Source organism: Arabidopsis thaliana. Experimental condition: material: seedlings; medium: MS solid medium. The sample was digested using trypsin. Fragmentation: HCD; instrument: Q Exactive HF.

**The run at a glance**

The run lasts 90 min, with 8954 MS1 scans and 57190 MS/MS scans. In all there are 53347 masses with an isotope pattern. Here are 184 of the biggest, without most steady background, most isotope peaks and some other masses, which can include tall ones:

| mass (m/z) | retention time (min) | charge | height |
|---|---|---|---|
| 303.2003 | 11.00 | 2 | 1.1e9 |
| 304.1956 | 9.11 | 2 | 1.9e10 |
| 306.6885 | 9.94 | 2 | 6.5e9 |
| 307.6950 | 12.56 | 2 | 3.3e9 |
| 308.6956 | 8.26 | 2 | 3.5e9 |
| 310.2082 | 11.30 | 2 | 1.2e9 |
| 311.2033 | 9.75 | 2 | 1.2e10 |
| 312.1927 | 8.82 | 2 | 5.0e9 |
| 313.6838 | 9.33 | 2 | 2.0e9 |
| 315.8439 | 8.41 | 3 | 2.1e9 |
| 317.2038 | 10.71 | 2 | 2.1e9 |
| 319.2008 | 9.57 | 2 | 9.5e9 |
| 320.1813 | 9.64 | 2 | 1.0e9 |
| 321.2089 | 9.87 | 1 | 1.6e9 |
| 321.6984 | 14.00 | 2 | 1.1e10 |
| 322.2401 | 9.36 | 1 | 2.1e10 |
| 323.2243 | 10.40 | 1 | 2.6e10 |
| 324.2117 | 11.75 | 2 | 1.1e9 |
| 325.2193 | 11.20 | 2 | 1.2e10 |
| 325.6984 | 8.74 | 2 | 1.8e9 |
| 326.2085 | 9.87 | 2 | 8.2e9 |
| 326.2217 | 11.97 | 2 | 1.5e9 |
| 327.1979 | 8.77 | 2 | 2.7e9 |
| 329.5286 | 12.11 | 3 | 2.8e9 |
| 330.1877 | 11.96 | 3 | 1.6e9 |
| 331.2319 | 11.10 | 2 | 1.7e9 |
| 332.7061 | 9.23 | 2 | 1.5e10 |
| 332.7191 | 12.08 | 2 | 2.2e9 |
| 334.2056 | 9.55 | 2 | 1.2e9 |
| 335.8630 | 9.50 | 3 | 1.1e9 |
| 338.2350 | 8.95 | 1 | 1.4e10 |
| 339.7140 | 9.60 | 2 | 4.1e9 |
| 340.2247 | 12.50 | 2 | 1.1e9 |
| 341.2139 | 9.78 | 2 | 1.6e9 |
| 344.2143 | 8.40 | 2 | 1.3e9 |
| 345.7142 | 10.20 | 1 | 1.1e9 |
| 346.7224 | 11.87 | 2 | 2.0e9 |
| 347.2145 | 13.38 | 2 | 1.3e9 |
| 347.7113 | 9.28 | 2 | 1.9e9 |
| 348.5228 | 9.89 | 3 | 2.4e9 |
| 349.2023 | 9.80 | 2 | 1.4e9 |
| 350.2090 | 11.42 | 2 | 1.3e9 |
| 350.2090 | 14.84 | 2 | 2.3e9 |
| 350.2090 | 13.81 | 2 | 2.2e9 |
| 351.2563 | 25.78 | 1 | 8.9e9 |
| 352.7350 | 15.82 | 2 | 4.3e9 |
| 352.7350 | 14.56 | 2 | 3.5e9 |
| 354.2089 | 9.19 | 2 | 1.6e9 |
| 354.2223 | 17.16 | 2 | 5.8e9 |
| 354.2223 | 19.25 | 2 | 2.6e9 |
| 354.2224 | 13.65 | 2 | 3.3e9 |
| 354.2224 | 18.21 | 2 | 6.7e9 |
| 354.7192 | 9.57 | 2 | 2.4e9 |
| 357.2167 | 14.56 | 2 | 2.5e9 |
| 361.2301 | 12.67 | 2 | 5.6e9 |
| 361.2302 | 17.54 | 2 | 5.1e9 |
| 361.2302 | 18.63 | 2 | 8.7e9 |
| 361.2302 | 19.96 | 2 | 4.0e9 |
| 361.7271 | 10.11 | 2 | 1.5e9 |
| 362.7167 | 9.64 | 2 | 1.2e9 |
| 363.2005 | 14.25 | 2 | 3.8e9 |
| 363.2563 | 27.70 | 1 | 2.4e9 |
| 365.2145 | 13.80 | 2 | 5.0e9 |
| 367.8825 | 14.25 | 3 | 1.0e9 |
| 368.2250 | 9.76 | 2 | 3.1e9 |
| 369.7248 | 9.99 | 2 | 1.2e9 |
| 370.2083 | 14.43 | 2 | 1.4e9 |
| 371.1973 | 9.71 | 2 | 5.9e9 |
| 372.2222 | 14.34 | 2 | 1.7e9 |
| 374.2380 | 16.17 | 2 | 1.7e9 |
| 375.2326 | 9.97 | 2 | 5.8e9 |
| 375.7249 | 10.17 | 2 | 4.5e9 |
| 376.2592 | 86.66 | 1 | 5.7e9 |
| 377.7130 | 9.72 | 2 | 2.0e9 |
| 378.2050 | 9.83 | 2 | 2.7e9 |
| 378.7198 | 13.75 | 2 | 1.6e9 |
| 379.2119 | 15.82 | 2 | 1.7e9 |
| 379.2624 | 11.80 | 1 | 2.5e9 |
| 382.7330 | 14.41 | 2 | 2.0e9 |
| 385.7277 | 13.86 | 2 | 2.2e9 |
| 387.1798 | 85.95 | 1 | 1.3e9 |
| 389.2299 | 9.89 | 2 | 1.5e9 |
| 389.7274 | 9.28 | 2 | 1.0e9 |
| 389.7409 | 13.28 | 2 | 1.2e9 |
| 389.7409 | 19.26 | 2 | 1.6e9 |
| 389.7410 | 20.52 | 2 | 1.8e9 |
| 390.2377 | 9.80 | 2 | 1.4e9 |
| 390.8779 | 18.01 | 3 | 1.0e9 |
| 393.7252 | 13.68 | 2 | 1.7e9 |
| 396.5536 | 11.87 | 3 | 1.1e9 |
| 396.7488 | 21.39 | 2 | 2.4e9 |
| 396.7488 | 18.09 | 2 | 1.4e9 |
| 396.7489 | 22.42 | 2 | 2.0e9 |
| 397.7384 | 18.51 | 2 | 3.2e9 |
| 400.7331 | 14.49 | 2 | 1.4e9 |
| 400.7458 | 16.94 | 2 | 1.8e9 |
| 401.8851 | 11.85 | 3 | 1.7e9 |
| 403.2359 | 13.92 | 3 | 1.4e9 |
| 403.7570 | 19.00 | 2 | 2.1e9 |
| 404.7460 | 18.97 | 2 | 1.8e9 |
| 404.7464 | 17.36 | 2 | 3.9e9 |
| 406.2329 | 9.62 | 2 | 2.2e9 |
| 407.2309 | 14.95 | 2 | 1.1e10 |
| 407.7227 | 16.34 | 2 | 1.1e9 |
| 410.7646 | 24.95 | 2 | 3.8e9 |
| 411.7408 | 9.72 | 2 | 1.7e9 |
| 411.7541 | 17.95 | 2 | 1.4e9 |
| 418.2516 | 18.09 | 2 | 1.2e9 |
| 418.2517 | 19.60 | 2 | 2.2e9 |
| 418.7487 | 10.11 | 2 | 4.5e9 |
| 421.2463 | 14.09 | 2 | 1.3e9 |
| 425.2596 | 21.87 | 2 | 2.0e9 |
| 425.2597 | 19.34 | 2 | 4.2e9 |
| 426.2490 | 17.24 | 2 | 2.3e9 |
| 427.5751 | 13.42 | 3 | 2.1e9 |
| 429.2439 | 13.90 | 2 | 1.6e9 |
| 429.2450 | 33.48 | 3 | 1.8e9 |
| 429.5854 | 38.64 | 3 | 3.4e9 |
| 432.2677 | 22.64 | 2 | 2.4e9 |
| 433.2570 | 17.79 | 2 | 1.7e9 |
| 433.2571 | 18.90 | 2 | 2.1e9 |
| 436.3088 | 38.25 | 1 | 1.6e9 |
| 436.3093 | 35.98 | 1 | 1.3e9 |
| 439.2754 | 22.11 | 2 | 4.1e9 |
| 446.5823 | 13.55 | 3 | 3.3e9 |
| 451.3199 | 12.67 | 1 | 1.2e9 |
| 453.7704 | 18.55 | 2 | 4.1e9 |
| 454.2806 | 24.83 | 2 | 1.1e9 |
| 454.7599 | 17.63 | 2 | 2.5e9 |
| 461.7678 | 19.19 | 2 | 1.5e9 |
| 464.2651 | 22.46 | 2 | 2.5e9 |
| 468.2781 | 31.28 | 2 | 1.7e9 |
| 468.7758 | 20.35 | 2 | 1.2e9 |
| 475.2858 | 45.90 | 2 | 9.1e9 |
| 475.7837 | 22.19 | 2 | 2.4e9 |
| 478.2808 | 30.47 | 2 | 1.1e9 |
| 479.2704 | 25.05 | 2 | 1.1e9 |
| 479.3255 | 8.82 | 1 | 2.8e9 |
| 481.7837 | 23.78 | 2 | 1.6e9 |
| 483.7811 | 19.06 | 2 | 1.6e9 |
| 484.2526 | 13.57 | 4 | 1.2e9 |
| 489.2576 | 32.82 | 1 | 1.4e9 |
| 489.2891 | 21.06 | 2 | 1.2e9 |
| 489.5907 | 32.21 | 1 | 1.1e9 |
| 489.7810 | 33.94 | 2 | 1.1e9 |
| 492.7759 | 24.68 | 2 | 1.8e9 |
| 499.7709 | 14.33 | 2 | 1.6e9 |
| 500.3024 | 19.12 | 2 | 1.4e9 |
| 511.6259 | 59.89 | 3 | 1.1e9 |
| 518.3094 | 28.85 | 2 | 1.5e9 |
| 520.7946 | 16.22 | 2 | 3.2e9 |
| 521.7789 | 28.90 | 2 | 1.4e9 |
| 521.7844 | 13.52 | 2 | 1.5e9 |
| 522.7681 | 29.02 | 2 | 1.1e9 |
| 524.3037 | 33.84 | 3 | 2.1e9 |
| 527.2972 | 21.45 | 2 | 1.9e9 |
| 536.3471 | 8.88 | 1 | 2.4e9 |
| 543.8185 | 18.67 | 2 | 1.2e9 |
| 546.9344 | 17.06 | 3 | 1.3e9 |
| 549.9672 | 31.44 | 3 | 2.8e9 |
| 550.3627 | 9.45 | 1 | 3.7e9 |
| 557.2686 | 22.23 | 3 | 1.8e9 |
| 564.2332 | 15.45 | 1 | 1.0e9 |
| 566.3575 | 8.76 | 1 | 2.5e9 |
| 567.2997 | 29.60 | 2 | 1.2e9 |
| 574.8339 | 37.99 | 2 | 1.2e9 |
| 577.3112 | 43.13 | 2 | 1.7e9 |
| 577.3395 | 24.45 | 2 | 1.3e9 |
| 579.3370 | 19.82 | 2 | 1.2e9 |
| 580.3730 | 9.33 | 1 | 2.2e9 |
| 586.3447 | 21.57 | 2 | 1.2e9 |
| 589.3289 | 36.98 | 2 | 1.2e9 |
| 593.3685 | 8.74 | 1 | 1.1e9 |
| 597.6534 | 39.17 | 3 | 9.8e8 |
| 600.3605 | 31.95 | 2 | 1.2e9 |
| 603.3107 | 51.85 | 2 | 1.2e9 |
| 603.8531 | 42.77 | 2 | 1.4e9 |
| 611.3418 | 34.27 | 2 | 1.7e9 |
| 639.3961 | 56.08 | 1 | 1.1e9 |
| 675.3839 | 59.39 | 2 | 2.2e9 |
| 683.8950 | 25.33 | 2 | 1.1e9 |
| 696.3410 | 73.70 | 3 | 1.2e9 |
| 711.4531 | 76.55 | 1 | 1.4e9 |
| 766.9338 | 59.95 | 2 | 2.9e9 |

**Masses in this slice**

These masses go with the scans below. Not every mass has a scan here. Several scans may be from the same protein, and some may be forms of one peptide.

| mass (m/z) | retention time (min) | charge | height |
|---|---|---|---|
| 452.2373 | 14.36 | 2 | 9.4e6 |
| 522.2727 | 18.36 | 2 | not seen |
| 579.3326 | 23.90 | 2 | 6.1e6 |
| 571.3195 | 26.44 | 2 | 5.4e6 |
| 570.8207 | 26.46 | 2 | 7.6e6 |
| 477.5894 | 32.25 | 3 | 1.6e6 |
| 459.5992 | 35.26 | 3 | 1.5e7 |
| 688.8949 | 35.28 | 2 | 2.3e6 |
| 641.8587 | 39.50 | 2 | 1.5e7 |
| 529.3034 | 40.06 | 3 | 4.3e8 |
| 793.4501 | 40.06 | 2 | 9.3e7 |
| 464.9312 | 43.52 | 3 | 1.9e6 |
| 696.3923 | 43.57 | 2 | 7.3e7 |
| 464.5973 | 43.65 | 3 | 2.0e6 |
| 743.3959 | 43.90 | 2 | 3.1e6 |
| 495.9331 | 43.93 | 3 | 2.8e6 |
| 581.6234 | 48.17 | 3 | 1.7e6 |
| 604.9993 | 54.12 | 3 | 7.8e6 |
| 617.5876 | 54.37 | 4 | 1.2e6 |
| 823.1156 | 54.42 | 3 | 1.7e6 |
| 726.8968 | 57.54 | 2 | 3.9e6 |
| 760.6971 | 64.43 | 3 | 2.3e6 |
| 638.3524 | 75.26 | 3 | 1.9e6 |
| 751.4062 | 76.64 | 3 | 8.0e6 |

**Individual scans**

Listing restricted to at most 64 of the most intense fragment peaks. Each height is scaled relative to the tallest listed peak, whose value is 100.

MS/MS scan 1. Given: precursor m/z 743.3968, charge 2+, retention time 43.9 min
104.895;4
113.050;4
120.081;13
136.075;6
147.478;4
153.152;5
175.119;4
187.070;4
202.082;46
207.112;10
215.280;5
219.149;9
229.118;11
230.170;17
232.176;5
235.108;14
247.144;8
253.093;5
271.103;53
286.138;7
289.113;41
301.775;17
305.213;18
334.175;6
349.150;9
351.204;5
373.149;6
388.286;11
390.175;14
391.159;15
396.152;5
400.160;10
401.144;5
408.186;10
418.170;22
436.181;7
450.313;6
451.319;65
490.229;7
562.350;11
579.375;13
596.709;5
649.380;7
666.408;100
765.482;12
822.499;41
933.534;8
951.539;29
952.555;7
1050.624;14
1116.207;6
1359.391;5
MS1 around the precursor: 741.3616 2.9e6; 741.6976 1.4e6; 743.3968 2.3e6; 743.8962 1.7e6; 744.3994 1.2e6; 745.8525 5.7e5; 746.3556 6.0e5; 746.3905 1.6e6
What it could be:
1) SNSFVEGVSQK[TMTpro]: 99%
Peaks accounted for:
- 666.408: y3
- 451.319: y1
- 271.103: b3-H2O
- 202.082: b2
- 289.113: b3
- 822.499: y5
- 951.539: y6
- 418.170: b4-H2O
- 305.213: cleaved tag
- 235.108: internal SF
- 579.375: y2
- 120.081: immonium F
- 765.482: y4
- 562.350: y2-NH3
- 229.118: internal VE
- 408.186: a4
- 207.112: internal SF-CO
- 219.149: internal FV-CO
- 349.150: internal NSF
- 247.144: internal FV
- 933.534: y6-H2O
- 649.380: y3-NH3
- 286.138: internal VEG
- 436.181: b4
- 334.175: internal SFV
- 187.070: internal EG

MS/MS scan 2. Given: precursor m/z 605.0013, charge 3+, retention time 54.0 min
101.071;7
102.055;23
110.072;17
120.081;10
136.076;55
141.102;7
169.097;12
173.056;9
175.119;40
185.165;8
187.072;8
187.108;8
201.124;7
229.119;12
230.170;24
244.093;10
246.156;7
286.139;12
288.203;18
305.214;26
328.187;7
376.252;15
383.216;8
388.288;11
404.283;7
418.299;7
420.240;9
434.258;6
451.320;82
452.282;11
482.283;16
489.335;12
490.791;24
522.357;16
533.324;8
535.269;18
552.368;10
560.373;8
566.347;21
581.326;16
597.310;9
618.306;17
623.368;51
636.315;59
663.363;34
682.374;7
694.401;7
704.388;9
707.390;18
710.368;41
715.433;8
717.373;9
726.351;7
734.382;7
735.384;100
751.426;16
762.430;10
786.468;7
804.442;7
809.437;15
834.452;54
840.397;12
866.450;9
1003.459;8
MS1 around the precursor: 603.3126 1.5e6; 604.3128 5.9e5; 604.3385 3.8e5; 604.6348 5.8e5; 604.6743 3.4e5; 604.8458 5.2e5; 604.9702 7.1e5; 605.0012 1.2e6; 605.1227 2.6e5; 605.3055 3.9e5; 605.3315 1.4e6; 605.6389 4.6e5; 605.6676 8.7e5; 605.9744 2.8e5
What it could be:
1) [TMTpro]-DDTVVLDGAGDK[TMTpro]: 99%
Peaks accounted for:
- 735.384: b4
- 451.320: y1
- 636.315: b3
- 834.452: b5
- 623.368: y3
- 305.214: cleaved tag
- 566.347: y2
- 535.269: b2
- 707.390: a4
- 618.306: b3-H2O
- 751.426: y5
- 286.139: internal LDG
- 244.093: internal DGA
- 420.240: b1
- 866.450: y6
- 717.373: b4-H2O
- 694.401: y4
- 328.187: internal VLD

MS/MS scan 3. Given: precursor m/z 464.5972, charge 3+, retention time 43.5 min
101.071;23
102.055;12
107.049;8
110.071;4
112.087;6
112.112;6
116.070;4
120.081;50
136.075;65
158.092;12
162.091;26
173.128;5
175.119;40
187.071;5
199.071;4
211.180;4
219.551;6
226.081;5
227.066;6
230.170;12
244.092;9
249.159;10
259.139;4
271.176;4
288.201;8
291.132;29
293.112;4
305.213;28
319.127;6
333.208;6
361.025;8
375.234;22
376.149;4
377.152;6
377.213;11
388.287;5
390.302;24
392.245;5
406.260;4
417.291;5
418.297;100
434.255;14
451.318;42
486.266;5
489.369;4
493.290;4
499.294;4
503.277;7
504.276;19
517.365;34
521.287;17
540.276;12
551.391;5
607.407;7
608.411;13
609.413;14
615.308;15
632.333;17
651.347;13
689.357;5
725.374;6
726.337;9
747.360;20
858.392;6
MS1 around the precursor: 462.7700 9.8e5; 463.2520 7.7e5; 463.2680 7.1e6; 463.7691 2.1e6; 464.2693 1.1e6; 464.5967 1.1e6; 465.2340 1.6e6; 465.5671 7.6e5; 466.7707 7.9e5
What it could be:
1) [TMTpro]-LVQDQESLR: 99%
Peaks accounted for:
- 418.297: b1
- 175.119: y1
- 517.365: b2
- 305.213: cleaved tag
- 390.302: a1
- 101.071: immonium Q
- 375.234: y3
- 747.360: y6
- 504.276: y4
- 632.333: y5
- 615.308: y5-NH3
- 102.055: immonium E
- 158.092: y1-NH3
- 288.201: y2
- 112.087: immonium R-NH3
- 858.392: y7-NH3
- 486.266: y4-H2O
- 489.369: a2
- 271.176: y2-NH3
Looks chimeric with: [TMTpro]-ESFGEYTTR, 3+, precursor 465.23. Ions: y3 377.213, b2 521.287, y4 540.276, b4 725.374, y6 726.337

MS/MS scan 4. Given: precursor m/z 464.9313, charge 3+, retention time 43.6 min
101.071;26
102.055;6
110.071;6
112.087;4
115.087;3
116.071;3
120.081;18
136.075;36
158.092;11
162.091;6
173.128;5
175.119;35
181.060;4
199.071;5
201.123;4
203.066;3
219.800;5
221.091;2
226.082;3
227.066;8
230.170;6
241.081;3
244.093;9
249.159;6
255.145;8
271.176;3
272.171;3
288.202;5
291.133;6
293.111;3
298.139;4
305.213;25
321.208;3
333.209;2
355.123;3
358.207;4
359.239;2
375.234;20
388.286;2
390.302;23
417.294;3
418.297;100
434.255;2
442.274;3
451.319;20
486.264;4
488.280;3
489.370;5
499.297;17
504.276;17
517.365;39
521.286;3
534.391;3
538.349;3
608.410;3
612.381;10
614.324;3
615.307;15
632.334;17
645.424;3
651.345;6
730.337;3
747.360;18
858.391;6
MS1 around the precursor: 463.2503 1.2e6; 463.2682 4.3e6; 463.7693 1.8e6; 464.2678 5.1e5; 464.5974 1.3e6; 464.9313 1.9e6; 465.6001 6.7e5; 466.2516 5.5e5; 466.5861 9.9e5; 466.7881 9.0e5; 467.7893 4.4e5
What it could be:
1) [TMTpro]-LVQDQESLR selected as M+1: 99%
Peaks accounted for:
- 418.297: b1
- 517.365: b2
- 175.119: y1
- 101.071: immonium Q
- 305.213: cleaved tag
- 390.302: a1
- 375.234: y3
- 747.360: y6
- 632.334: y5
- 504.276: y4
- 615.307: y5-NH3
- 158.092: y1-NH3
- 244.093: internal QD
- 858.391: y7-NH3
- 102.055: immonium E
- 173.128: internal SL-CO
- 288.202: y2
- 489.370: a2
- 112.087: immonium R-NH3
- 358.207: y3-NH3
- 201.123: internal SL
- 486.264: y4-H2O
- 645.424: b3
- 271.176: y2-NH3
- 614.324: y5-H2O
- 730.337: y6-NH3

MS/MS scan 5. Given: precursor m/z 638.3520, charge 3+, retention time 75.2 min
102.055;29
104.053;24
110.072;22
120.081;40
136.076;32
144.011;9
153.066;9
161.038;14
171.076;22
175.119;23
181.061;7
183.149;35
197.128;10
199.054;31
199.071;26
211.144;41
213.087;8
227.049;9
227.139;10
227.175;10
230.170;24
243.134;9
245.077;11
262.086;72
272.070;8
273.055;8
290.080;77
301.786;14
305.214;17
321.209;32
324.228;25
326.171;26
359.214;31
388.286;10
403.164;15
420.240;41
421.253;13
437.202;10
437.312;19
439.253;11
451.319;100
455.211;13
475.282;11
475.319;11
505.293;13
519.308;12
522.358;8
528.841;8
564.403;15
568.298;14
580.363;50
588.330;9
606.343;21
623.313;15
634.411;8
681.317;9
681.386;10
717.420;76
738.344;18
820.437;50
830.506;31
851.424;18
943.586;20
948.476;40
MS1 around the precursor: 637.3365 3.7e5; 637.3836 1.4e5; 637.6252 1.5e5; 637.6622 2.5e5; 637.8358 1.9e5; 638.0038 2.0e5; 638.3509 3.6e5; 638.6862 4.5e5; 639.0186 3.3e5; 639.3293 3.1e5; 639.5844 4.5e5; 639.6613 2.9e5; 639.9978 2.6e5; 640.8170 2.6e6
What it could be:
1) C[Carbamidomethyl]ELEDPLILIHEK[TMTpro]: 99%
Peaks accounted for:
- 451.319: y1
- 290.080: b2
- 717.420: y3
- 262.086: a2
- 580.363: y2
- 830.506: y4
- 359.214: y3 2+
- 102.055: immonium E
- 326.171: internal DPL
- 324.228: internal PLI
- 110.072: immonium H
- 943.586: y5
- 437.312: internal PLIL
- 305.214: cleaved tag
- 403.164: b3
- 455.211: internal LEDP
- 439.253: internal DPLI
- 272.070: b2-H2O
- 528.841: y6 2+

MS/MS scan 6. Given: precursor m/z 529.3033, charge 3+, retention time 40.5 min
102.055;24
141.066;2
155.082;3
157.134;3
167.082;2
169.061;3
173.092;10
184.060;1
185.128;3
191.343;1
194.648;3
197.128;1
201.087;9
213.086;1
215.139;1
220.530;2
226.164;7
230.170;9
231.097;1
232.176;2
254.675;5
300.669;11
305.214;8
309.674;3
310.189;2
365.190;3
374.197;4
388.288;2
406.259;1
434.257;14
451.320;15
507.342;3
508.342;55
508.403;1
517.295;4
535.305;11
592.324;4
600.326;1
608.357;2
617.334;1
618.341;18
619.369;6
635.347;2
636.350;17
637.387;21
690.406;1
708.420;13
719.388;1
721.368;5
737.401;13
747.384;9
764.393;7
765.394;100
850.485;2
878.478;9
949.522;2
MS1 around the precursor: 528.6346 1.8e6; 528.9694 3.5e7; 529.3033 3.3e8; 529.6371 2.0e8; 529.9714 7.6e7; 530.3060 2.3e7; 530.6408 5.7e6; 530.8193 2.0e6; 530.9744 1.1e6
What it could be:
1) [TMTpro]-ETTEIAEGK[TMTpro]: 99%
Peaks accounted for:
- 765.394: b4
- 508.342: y2
- 102.055: immonium E
- 637.387: y3
- 618.341: b3-H2O
- 636.350: b3
- 451.320: y1
- 434.257: b1
- 708.420: y4
- 737.401: a4
- 535.305: b2
- 173.092: internal AE-CO
- 201.087: internal AE
- 878.478: b5
- 747.384: b4-H2O
- 305.214: cleaved tag
- 226.164: y1 2+
- 619.369: y3-H2O
- 254.675: y2 2+
- 517.295: b2-H2O
- 157.134: internal IA-CO
- 185.128: internal IA
- 608.357: a3
- 949.522: b6
- 850.485: a5
- 310.189: y3-H2O 2+
- 406.259: a1
- 213.086: internal TE-H2O
- 690.406: y4-H2O
- 231.097: internal TE

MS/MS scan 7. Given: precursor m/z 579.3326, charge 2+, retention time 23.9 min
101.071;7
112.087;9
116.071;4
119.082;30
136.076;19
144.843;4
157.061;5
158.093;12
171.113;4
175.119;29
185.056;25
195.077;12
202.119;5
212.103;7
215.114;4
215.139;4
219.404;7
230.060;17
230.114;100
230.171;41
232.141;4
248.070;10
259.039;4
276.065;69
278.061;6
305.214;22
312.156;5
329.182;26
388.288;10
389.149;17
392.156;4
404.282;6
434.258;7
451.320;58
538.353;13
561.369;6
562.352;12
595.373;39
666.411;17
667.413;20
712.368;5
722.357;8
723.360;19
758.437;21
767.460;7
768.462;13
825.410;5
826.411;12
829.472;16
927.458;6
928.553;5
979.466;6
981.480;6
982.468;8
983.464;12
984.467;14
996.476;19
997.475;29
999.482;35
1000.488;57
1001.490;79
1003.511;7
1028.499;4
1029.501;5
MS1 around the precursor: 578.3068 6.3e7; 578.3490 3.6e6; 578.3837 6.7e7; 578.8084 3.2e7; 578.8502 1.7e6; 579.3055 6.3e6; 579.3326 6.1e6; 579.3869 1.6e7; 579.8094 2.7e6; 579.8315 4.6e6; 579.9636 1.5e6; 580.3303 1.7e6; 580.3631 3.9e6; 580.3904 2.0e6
What it could be:
1) TQVAYGSK[TMTpro]: 90%
Peaks accounted for:
- 230.114: b2
- 451.320: y1
- 595.373: y3
- 329.182: b3
- 305.214: cleaved tag
- 758.437: y4
- 136.076: immonium Y
- 829.472: y5
- 538.353: y2
- 101.071: immonium Q
- 212.103: b2-H2O
- 312.156: b3-NH3
- 202.119: a2

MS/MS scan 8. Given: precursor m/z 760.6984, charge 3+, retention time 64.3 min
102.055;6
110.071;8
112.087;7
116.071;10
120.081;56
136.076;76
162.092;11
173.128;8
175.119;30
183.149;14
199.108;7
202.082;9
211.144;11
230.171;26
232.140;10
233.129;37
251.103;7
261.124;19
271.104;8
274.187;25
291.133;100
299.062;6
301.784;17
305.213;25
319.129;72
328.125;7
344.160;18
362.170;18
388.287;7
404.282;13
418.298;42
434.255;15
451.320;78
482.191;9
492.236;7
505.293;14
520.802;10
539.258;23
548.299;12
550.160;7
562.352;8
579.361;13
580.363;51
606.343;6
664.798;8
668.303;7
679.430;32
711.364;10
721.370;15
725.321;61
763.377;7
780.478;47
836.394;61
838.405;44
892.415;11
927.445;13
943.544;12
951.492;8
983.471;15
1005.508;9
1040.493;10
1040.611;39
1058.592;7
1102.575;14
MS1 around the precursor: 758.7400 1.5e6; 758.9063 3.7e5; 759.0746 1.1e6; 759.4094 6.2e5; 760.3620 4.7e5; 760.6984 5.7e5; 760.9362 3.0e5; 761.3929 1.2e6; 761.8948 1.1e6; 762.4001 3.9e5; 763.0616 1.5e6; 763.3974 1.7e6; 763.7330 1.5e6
What it could be:
1) [TMTpro]-EATDDFGSNSLIGEGSYGR selected as M+1: 99%
Peaks accounted for:
- 136.076: immonium Y
- 836.394: b5
- 725.321: y7
- 120.081: immonium F
- 838.405: y8
- 175.119: y1
- 305.213: cleaved tag
- 539.258: y5
- 261.124: y5-H2O 2+
- 721.370: b4
- 434.255: b1
- 983.471: b6
- 505.293: b2
- 232.140: y2
- 1040.493: b7
- 951.492: y9
- 112.087: immonium R-NH3
- 668.303: y6
- 606.343: b3
- 102.055: immonium E

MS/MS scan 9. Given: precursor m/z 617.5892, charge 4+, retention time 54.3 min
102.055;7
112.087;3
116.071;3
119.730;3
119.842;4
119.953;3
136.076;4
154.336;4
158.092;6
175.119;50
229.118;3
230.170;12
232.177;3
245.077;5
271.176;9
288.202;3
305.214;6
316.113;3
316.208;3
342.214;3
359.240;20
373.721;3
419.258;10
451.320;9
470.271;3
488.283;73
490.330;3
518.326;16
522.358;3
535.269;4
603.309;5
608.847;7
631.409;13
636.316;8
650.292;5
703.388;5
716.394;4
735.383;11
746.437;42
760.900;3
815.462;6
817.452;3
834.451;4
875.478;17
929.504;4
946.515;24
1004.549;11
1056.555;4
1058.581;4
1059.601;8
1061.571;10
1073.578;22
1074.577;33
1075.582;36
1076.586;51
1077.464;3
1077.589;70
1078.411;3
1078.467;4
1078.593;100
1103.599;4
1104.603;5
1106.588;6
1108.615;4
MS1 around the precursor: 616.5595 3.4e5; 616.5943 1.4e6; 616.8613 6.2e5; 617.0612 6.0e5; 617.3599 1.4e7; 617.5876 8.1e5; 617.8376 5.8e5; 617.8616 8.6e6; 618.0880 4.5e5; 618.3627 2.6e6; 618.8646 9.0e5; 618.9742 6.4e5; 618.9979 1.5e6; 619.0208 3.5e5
Compared with scan 2, this peptide measures about 654.35 Da heavier. Recurring here: that scan's b2, b3, b4 and b5.
What it could be:
1) [TMTpro]-DDTVVLDGAGDK[TMTpro]QAIGER: 90%
Peaks accounted for:
- 175.119: y1
- 1073.578: b16-H2O 2+
- 735.383: b4
- 636.316: b3
- 102.055: immonium E
- 158.092: y1-NH3
- 305.214: cleaved tag
- 703.388: y11 2+
- 834.451: b5
- 535.269: b2
- 112.087: immonium R-NH3
- 760.900: y12 2+
- 817.452: y13 2+
Looks chimeric with: [TMTpro]-NVIDEAIR, 2+, precursor 617.36. Ions: y2 288.202, y3 359.240, y4 488.283, b2 518.326, y5 603.309, b3 631.409, y6 716.394, b4 746.437, y7 815.462, b5 875.478, b6 946.515, b7 1059.601

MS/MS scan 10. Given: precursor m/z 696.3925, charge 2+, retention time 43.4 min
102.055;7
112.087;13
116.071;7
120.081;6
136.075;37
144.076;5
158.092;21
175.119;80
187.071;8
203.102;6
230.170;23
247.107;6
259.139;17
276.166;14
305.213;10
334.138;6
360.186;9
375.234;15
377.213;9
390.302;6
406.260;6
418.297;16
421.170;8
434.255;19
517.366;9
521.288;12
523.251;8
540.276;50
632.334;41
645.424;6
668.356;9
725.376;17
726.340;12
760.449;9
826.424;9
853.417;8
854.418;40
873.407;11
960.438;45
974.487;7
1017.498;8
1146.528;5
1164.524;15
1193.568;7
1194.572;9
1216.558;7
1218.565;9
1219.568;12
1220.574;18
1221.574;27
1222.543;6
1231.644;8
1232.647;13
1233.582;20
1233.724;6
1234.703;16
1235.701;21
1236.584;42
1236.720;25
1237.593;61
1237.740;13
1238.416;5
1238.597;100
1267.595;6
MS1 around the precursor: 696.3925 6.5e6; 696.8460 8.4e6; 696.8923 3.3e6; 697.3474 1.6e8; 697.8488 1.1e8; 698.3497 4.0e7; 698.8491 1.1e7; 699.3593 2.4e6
Same neutral mass as scan 3, at another charge and at about the same time. The peaks in common include that scan's b1, b2, y1, y3 and y5.
What it could be:
1) [TMTpro]-LVQDQESLR: 99%
Peaks accounted for:
- 175.119: y1
- 632.334: y5
- 158.092: y1-NH3
- 418.297: b1
- 375.234: y3
- 112.087: immonium R-NH3
- 305.213: cleaved tag
- 517.366: b2
- 760.449: b4
- 102.055: immonium E
- 974.487: y8
- 390.302: a1
- 645.424: b3
Looks chimeric with: [TMTpro]-ESFGEYTTR, 2+, precursor 697.35. Ions: y2 276.166, y3 377.213, b2 521.288, y4 540.276, b3 668.356, b4 725.376, y6 726.340, b5 854.418, y7 873.407, y8 960.438

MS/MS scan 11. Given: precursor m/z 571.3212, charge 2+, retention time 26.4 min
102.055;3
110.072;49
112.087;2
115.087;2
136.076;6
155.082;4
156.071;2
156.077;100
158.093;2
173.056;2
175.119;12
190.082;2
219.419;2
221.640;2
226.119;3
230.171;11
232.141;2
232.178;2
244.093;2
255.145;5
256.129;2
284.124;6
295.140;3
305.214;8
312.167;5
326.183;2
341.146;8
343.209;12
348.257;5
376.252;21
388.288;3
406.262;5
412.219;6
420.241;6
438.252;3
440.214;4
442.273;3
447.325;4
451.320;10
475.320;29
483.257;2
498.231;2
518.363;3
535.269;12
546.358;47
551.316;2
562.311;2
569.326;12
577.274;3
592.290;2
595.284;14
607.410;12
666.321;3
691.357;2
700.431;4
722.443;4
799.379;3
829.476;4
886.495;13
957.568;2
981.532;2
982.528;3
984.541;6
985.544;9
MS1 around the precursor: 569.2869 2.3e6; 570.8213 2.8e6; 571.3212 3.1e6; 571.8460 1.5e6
What it could be:
1) [TMTpro]-AVAPGEGVH selected as M+1: 99%
Peaks accounted for:
- 156.077: y1
- 110.072: immonium H
- 546.358: b3
- 475.320: b2
- 376.252: b1
- 595.284: y6
- 886.495: b7
- 341.146: internal PGEG
- 305.214: cleaved tag
- 284.124: internal PGE
- 312.167: y3
- 348.257: a1
- 255.145: y2
- 700.431: b5
- 440.214: internal PGEGV
- 829.476: b6
- 447.325: a2
- 155.082: internal PG
- 666.321: y7
- 518.363: a3
- 102.055: immonium E
- 226.119: internal APG
- 577.274: y6-H2O
- 244.093: internal GEG
- 562.311: prec-NH3 2+
- 498.231: y5

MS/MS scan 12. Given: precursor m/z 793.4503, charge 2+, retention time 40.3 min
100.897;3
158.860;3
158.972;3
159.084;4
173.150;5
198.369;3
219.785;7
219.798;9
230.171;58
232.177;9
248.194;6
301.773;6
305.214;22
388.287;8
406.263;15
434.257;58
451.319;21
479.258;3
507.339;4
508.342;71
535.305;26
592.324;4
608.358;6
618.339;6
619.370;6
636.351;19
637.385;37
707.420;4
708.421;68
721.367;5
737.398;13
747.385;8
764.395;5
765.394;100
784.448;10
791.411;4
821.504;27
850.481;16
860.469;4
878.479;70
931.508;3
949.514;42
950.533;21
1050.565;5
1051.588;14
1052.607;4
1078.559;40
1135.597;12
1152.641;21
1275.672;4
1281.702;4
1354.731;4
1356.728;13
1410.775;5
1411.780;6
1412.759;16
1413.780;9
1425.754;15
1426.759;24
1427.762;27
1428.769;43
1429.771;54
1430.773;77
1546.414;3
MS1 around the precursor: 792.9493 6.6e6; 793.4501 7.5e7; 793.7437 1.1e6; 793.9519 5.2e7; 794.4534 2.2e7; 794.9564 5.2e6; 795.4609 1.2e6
The same neutral mass as scan 6, in a different charge state and at about the same time. Recurring here: scan 6's b3, b4, b5, b6, y1, y2, y3 and y4.
What it could be:
1) [TMTpro]-ETTEIAEGK[TMTpro]: 99%
Peaks accounted for:
- 765.394: b4
- 508.342: y2
- 878.479: b5
- 708.421: y4
- 434.257: b1
- 949.514: b6
- 1078.559: b7
- 637.385: y3
- 821.504: y5
- 535.305: b2
- 305.214: cleaved tag
- 451.319: y1
- 1152.641: y8
- 636.351: b3
- 850.481: a5
- 406.263: a1
- 1051.588: y7
- 737.398: a4
- 784.448: prec-H2O 2+
- 747.385: b4-H2O
- 618.339: b3-H2O
- 608.358: a3
- 619.370: y3-H2O
- 1050.565: a7
- 860.469: b5-H2O
- 931.508: b6-H2O

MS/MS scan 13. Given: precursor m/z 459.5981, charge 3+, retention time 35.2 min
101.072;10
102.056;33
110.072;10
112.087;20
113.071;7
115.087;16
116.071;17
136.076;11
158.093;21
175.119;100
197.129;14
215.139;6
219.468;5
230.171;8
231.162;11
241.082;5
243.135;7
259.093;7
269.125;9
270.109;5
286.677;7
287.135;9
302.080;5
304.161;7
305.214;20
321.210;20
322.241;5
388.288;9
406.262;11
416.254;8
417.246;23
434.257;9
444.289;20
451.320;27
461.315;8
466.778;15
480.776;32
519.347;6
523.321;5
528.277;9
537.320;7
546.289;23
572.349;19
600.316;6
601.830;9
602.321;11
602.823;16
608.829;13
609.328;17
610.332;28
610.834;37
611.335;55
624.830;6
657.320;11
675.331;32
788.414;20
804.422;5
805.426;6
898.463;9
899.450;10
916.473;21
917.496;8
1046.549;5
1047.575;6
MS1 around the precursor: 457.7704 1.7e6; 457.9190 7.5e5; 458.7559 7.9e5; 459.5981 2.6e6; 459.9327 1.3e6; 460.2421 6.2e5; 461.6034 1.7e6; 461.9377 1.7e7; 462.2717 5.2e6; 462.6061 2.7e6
What it could be:
1) [TMTpro]-RQIEELER: 99%
Peaks accounted for:
- 175.119: y1
- 102.056: immonium E
- 675.331: y5
- 480.776: b5 2+
- 417.246: y3
- 546.289: y4
- 916.473: y7
- 158.093: y1-NH3
- 112.087: immonium R-NH3
- 788.414: y6
- 305.214: cleaved tag
- 572.349: b2-NH3
- 657.320: y5-H2O
- 231.162: b1 2+
- 899.450: y7-NH3
- 101.072: immonium Q
- 528.277: y4-H2O
- 287.135: y2-NH3
- 898.463: y7-H2O
- 461.315: b1
- 416.254: b4 2+
- 243.135: internal IE
- 537.320: b6 2+
- 286.677: b2-NH3 2+
- 304.161: y2
- 259.093: internal EE
- 215.139: internal IE-CO
- 241.082: internal EE-H2O

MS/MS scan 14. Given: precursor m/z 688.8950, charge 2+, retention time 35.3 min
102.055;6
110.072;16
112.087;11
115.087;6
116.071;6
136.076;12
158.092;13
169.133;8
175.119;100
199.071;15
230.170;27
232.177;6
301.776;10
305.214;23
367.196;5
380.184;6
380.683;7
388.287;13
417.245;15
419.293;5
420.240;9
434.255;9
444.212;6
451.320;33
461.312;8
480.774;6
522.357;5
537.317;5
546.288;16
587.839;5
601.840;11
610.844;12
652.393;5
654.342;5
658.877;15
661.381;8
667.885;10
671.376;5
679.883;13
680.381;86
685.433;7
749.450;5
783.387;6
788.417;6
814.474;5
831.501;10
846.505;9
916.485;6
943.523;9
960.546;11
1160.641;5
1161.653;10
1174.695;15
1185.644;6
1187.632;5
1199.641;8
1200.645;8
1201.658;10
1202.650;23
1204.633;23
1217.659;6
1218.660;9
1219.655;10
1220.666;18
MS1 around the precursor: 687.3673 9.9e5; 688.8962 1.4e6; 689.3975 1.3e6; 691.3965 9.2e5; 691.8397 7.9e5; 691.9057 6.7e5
Same neutral mass as scan 13, at another charge and at about the same time. Shared peaks include that scan's b1, b5 2+, b6 2+, y1, y3, y4, y6 and y7.
What it could be:
1) [TMTpro]-RQIEELER: 95%
Peaks accounted for:
- 175.119: y1
- 680.381: prec-NH3 2+
- 305.214: cleaved tag
- 546.288: y4
- 417.245: y3
- 158.092: y1-NH3
- 679.883: prec-H2O 2+
- 112.087: immonium R-NH3
- 601.840: b7 2+
- 960.546: b5
- 831.501: b4
- 943.523: b5-NH3
- 461.312: b1
- 685.433: b3-NH3
- 788.417: y6
- 102.055: immonium E
- 480.774: b5 2+
- 916.485: y7
- 1185.644: b7-NH3
- 537.317: b6 2+
- 814.474: b4-NH3

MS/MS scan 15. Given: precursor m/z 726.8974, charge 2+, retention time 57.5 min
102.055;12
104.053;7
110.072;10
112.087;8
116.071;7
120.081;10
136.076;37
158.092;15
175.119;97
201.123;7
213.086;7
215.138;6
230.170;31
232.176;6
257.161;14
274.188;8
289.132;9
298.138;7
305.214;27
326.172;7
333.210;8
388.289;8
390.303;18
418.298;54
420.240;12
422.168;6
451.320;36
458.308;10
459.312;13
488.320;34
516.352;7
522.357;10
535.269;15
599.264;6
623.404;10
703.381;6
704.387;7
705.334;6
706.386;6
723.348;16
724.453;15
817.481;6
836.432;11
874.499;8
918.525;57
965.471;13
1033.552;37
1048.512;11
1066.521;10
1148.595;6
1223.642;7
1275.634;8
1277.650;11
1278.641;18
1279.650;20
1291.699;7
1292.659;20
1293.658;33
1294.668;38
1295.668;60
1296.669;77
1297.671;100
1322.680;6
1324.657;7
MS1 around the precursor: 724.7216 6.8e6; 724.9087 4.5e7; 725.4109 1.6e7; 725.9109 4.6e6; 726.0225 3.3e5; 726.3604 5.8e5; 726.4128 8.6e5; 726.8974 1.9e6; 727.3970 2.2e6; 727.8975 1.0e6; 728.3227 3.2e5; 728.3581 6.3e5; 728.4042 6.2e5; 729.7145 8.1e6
What it could be:
1) [TMTpro]-DDTSLETIVR: 99%
Peaks accounted for:
- 175.119: y1
- 918.525: y8
- 1033.552: y9
- 488.320: y4
- 305.214: cleaved tag
- 723.348: b4
- 535.269: b2
- 158.092: y1-NH3
- 257.161: y2-NH3
- 965.471: b6
- 102.055: immonium E
- 420.240: b1
- 1048.512: b7-H2O
- 836.432: b5
- 1066.521: b7
- 274.188: y2
- 112.087: immonium R-NH3
- 817.481: y7
- 705.334: b4-H2O

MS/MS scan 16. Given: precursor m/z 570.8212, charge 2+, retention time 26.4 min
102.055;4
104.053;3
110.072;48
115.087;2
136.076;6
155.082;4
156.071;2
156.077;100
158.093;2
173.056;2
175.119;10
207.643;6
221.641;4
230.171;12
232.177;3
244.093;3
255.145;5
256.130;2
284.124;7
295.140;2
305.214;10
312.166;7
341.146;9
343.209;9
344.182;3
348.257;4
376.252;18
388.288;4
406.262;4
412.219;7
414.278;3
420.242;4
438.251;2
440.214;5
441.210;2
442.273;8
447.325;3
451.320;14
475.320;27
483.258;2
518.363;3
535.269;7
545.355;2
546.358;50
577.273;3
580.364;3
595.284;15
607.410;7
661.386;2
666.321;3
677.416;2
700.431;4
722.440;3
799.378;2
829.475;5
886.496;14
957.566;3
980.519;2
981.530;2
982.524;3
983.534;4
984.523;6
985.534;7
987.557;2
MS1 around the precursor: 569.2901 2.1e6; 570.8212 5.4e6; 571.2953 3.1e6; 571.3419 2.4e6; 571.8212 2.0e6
What it could be:
1) [TMTpro]-AVAPGEGVH: 99%
Peaks accounted for:
- 156.077: y1
- 546.358: b3
- 110.072: immonium H
- 475.320: b2
- 376.252: b1
- 595.284: y6
- 886.496: b7
- 305.214: cleaved tag
- 341.146: internal PGEG
- 284.124: internal PGE
- 312.166: y3
- 829.475: b6
- 440.214: internal PGEGV
- 255.145: y2
- 348.257: a1
- 700.431: b5
- 102.055: immonium E
- 155.082: internal PG
- 518.363: a3
- 447.325: a2
- 577.273: y6-H2O
- 666.321: y7
- 244.093: internal GEG
- 441.210: y4

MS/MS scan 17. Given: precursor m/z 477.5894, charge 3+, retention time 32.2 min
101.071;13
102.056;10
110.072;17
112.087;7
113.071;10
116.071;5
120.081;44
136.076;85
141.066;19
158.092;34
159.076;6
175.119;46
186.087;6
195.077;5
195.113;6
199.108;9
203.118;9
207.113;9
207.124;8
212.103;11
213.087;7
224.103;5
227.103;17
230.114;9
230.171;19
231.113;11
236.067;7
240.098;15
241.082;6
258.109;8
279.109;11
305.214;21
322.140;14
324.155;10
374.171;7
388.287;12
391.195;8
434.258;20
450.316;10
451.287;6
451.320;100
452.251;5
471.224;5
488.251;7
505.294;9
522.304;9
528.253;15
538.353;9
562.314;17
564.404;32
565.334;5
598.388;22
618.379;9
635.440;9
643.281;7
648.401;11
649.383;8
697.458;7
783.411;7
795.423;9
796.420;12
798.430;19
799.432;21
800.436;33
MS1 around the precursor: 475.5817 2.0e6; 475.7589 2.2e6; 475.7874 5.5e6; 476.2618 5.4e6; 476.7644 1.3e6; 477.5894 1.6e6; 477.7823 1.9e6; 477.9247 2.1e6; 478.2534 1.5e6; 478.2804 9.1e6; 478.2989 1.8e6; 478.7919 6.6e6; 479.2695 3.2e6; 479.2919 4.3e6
What it could be:
1) [TMTpro]-EQLLDHSER: 99%
Peaks accounted for:
- 175.119: y1
- 158.092: y1-NH3
- 305.214: cleaved tag
- 434.258: b1
- 562.314: b2
- 110.072: immonium H
- 528.253: y4
- 322.140: y5 2+
- 101.071: immonium Q
- 102.056: immonium E
- 391.195: y3
- 374.171: y3-NH3
- 112.087: immonium R-NH3
- 643.281: y5

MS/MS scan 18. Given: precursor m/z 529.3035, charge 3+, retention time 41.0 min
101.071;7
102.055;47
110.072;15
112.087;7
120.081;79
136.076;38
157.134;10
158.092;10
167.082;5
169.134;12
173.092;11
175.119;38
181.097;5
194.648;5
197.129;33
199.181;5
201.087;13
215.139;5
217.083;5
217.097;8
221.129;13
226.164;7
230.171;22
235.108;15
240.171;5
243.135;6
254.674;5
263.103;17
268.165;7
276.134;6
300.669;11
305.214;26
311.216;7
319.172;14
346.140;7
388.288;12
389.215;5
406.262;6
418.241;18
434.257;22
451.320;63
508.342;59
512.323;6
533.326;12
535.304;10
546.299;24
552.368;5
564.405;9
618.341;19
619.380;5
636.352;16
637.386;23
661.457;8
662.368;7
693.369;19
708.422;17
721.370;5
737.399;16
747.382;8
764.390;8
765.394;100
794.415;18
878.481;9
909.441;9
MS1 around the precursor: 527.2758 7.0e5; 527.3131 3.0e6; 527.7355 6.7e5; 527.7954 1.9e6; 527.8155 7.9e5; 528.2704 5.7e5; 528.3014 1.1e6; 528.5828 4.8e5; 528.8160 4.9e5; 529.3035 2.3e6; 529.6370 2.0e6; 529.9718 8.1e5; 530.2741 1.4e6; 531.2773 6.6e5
Same precursor as scan 6. Recurring here: scan 6's b4, b5, y1, y1 2+, y2, y2 2+, y3 and y4.
What it could be:
1) [TMTpro]-ETTEIAEGK[TMTpro]: 99%
Peaks accounted for:
- 765.394: b4
- 451.320: y1
- 508.342: y2
- 102.055: immonium E
- 305.214: cleaved tag
- 637.386: y3
- 434.257: b1
- 618.341: b3-H2O
- 708.422: y4
- 636.352: b3
- 737.399: a4
- 535.304: b2
- 878.481: b5
- 747.382: b4-H2O
- 226.164: y1 2+
- 406.262: a1
- 254.674: y2 2+

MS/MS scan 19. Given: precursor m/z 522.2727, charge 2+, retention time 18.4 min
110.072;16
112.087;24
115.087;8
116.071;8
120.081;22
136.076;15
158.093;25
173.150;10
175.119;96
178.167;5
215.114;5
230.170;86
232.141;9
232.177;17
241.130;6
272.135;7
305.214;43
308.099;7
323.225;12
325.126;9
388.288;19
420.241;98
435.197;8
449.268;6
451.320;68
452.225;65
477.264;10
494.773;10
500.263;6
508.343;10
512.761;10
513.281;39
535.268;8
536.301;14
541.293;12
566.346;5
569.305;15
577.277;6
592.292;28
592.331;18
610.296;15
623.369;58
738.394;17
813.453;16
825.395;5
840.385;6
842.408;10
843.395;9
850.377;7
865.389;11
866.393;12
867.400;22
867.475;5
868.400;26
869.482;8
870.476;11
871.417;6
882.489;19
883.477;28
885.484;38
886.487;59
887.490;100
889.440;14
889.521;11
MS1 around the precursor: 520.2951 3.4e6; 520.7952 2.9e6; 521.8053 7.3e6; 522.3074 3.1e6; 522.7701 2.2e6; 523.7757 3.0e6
What it could be:
1) [TMTpro]-TADYGGR: 90%
Peaks accounted for:
- 175.119: y1
- 452.225: y4
- 305.214: cleaved tag
- 158.093: y1-NH3
- 112.087: immonium R-NH3
- 592.331: b3
- 136.076: immonium Y
- 232.141: y2
- 435.197: y4-NH3
- 272.135: y3-NH3
- 215.114: y2-NH3

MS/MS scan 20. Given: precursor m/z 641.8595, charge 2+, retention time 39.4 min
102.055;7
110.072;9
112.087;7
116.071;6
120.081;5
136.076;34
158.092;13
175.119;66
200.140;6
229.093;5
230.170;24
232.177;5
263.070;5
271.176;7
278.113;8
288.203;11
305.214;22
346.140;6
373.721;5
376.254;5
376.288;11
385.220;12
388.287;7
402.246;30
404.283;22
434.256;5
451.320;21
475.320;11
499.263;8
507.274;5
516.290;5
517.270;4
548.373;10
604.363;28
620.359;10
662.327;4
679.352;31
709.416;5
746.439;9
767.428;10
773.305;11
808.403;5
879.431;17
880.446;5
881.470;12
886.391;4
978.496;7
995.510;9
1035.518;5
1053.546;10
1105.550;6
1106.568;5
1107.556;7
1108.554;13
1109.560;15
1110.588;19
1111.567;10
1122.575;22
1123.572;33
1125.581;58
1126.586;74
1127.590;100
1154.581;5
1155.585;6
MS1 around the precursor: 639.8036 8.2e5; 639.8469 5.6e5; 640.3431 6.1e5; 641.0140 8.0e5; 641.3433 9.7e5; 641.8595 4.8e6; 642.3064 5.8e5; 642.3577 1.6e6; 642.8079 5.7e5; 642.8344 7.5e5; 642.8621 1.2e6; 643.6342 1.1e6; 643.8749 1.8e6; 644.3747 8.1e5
What it could be:
1) [TMTpro]-VAEYNNIR: 99%
Peaks accounted for:
- 175.119: y1
- 136.076: immonium Y
- 679.352: y5
- 402.246: y3
- 604.363: b3
- 404.283: b1
- 305.214: cleaved tag
- 879.431: y7
- 158.092: y1-NH3
- 385.220: y3-NH3
- 881.470: b5
- 475.320: b2
- 288.203: y2
- 376.288: a1
- 767.428: b4
- 995.510: b6
- 499.263: y4-NH3
- 112.087: immonium R-NH3
- 102.055: immonium E
- 271.176: y2-NH3
- 808.403: y6
- 516.290: y4
- 662.327: y5-NH3

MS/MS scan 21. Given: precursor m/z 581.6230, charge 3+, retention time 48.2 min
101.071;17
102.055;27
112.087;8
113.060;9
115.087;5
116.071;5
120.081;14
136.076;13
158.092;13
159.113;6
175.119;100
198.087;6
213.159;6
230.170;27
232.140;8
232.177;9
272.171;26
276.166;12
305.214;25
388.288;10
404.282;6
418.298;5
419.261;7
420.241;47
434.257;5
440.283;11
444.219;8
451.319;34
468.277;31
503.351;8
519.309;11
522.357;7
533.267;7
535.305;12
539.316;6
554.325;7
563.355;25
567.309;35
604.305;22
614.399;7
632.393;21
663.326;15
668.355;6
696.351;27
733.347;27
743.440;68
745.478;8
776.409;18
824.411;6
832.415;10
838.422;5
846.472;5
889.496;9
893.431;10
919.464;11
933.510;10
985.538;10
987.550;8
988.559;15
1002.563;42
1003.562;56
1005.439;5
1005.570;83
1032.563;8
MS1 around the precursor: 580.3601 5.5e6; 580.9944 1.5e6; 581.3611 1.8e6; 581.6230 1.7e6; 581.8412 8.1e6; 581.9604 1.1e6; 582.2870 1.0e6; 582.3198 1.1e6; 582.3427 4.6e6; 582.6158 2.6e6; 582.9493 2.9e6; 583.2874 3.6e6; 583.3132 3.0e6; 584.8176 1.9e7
What it could be:
1) [TMTpro]-DFEQSVEAQETR: 99%
Peaks accounted for:
- 175.119: y1
- 420.241: b1
- 567.309: b2
- 733.347: y6
- 102.055: immonium E
- 696.351: b3
- 305.214: cleaved tag
- 604.305: y5
- 101.071: immonium Q
- 120.081: immonium F
- 158.092: y1-NH3
- 276.166: y2
- 893.431: b5-H2O
- 832.415: y7
- 112.087: immonium R-NH3
- 533.267: y4
- 668.355: a3
- 539.316: a2
- 824.411: b4

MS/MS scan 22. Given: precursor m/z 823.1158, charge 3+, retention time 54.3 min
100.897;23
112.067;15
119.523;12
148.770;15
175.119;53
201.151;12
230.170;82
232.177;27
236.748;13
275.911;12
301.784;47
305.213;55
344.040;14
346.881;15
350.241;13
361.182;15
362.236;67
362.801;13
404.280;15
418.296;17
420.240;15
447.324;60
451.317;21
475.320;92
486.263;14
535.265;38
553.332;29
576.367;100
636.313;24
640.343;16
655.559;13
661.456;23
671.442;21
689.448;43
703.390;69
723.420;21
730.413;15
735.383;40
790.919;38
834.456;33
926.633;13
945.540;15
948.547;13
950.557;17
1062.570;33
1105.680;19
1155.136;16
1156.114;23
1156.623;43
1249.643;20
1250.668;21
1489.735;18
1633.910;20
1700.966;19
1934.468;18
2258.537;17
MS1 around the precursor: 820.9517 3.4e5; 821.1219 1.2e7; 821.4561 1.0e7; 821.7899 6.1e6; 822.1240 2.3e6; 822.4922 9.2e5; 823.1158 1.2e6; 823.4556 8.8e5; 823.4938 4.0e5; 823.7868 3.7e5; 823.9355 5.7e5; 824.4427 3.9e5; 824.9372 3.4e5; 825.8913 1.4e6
Same neutral mass as scan 9, at another charge and at about the same time. Shared peaks include scan 9's b2, b3, b4, b5, y1 and y11 2+.
What it could be:
1) [TMTpro]-DDTVVLDGAGDK[TMTpro]QAIGER: 99%
Peaks accounted for:
- 703.390: y11 2+
- 305.213: cleaved tag
- 175.119: y1
- 735.383: b4
- 535.265: b2
- 1062.570: b7
- 834.456: b5
- 553.332: y7 2+
- 636.313: b3
- 1633.910: y13
- 1105.680: y7
- 361.182: y3
- 420.240: b1

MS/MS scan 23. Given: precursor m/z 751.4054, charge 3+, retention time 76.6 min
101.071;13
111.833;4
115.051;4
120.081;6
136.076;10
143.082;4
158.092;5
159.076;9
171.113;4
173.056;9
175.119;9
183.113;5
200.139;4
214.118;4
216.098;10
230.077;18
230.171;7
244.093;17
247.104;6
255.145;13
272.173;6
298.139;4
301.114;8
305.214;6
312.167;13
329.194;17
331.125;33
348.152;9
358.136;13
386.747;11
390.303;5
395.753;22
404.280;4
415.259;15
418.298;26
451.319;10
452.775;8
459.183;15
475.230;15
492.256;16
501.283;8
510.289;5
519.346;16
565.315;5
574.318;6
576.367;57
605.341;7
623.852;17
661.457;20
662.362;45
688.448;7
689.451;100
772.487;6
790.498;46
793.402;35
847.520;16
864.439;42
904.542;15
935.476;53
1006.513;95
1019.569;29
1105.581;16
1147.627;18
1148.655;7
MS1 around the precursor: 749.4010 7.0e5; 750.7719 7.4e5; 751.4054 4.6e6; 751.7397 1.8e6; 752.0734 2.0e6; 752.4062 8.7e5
What it could be:
1) [TMTpro]-LTGITGGDQVAAAMGIYGPR: 99%
Peaks accounted for:
- 689.451: b4
- 1006.513: y10
- 576.367: b3
- 935.476: y9
- 790.498: b5
- 662.362: y6
- 864.439: y8
- 793.402: y7
- 331.125: internal TGGD
- 1019.569: b8
- 418.298: b1
- 661.457: a4
- 1147.627: b9
- 230.077: internal GGD
- 329.194: y3
- 244.093: internal DQ
- 492.256: y4
- 1105.581: y11
- 847.520: b6
- 519.346: b2
- 904.542: b7
- 475.230: y4-NH3
- 358.136: internal GGDQ
- 312.167: y3-NH3
- 255.145: y2-NH3
- 101.071: immonium Q
- 216.098: internal TGG
- 136.076: immonium Y
- 159.076: internal TG
- 173.056: internal GD
- 175.119: y1
- 301.114: internal GDQ
- 605.341: y5
- 272.173: y2
- 772.487: b5-H2O
- 305.214: cleaved tag
- 390.303: a1
- 158.092: y1-NH3
- 115.051: internal GG
- 214.118: internal AAA
- 171.113: internal GI
- 143.082: internal AA

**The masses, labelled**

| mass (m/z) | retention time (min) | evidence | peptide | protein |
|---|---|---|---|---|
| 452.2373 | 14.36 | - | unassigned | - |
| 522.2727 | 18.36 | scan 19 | [TMTpro]-TADYGGR | At2g47060 |
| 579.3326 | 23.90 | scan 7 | TQVAYGSK[TMTpro] | At3g55800 |
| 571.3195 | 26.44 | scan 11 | [TMTpro]-AVAPGEGVH selected as M+1 | At2g47060 |
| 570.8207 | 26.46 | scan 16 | [TMTpro]-AVAPGEGVH | At2g47060 |
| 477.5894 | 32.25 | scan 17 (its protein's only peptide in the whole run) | [TMTpro]-EQLLDHSER | PCMP-H90 (rests on one peptide) |
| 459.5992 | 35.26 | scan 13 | [TMTpro]-RQIEELER | VHA-C |
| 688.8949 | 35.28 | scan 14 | [TMTpro]-RQIEELER | VHA-C |
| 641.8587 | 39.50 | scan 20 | [TMTpro]-VAEYNNIR | VHA-C |
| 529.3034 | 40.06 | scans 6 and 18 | [TMTpro]-ETTEIAEGK[TMTpro] | At3g55800 |
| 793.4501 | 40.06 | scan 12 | [TMTpro]-ETTEIAEGK[TMTpro] | At3g55800 |
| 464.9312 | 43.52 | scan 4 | [TMTpro]-LVQDQESLR selected as M+1 | VHA-C |
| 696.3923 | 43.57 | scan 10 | [TMTpro]-LVQDQESLR | VHA-C |
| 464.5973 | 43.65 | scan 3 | [TMTpro]-LVQDQESLR | VHA-C |
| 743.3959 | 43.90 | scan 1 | SNSFVEGVSQK[TMTpro] | VHA-C |
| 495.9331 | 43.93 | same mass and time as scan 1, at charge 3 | SNSFVEGVSQK[TMTpro] | VHA-C |
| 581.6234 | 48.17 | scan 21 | [TMTpro]-DFEQSVEAQETR | VHA-C |
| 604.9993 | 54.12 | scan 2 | [TMTpro]-DDTVVLDGAGDK[TMTpro] | At2g33210 |
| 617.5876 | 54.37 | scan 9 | [TMTpro]-DDTVVLDGAGDK[TMTpro]QAIGER | At2g33210 |
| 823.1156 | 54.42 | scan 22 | [TMTpro]-DDTVVLDGAGDK[TMTpro]QAIGER | At2g33210 |
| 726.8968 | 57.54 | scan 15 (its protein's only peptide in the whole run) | [TMTpro]-DDTSLETIVR | NMT1 (rests on one peptide) |
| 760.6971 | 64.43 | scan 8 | [TMTpro]-EATDDFGSNSLIGEGSYGR selected as M+1 | At2g47060 |
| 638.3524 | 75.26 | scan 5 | C[Carbamidomethyl]ELEDPLILIHEK[TMTpro] | At2g33210 |
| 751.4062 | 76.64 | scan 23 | [TMTpro]-LTGITGGDQVAAAMGIYGPR | At3g55800 |

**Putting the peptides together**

- Scans 1, 3, 4, 10, 13, 14, 20 and 21: 5 peptides of V-type proton ATPase subunit C (VHA-C, Q9SDS7). These scans cover residues 62-72, 75-82, 140-147, 249-260 and 267-275 of its 375 residues.
- Scans 2, 5, 9 and 22: 3 peptides of Chaperonin CPN60-like 1, mitochondrial (At2g33210, Q8L7B5). These scans cover residues 244-256 and 359-376 of its 585 residues.
- Scans 6, 7, 12, 18 and 23: 3 peptides of Sedoheptulose-1,7-bisphosphatase, chloroplastic (At3g55800, P46283). These scans cover residues 203-222, 251-259 and 361-368 of its 393 residues.
- Scans 8, 11, 16 and 19: 3 peptides of Probable receptor-like protein kinase At2g47060 (At2g47060, O80719). These scans cover residues 16-22, 68-86 and 357-365 of its 365 residues.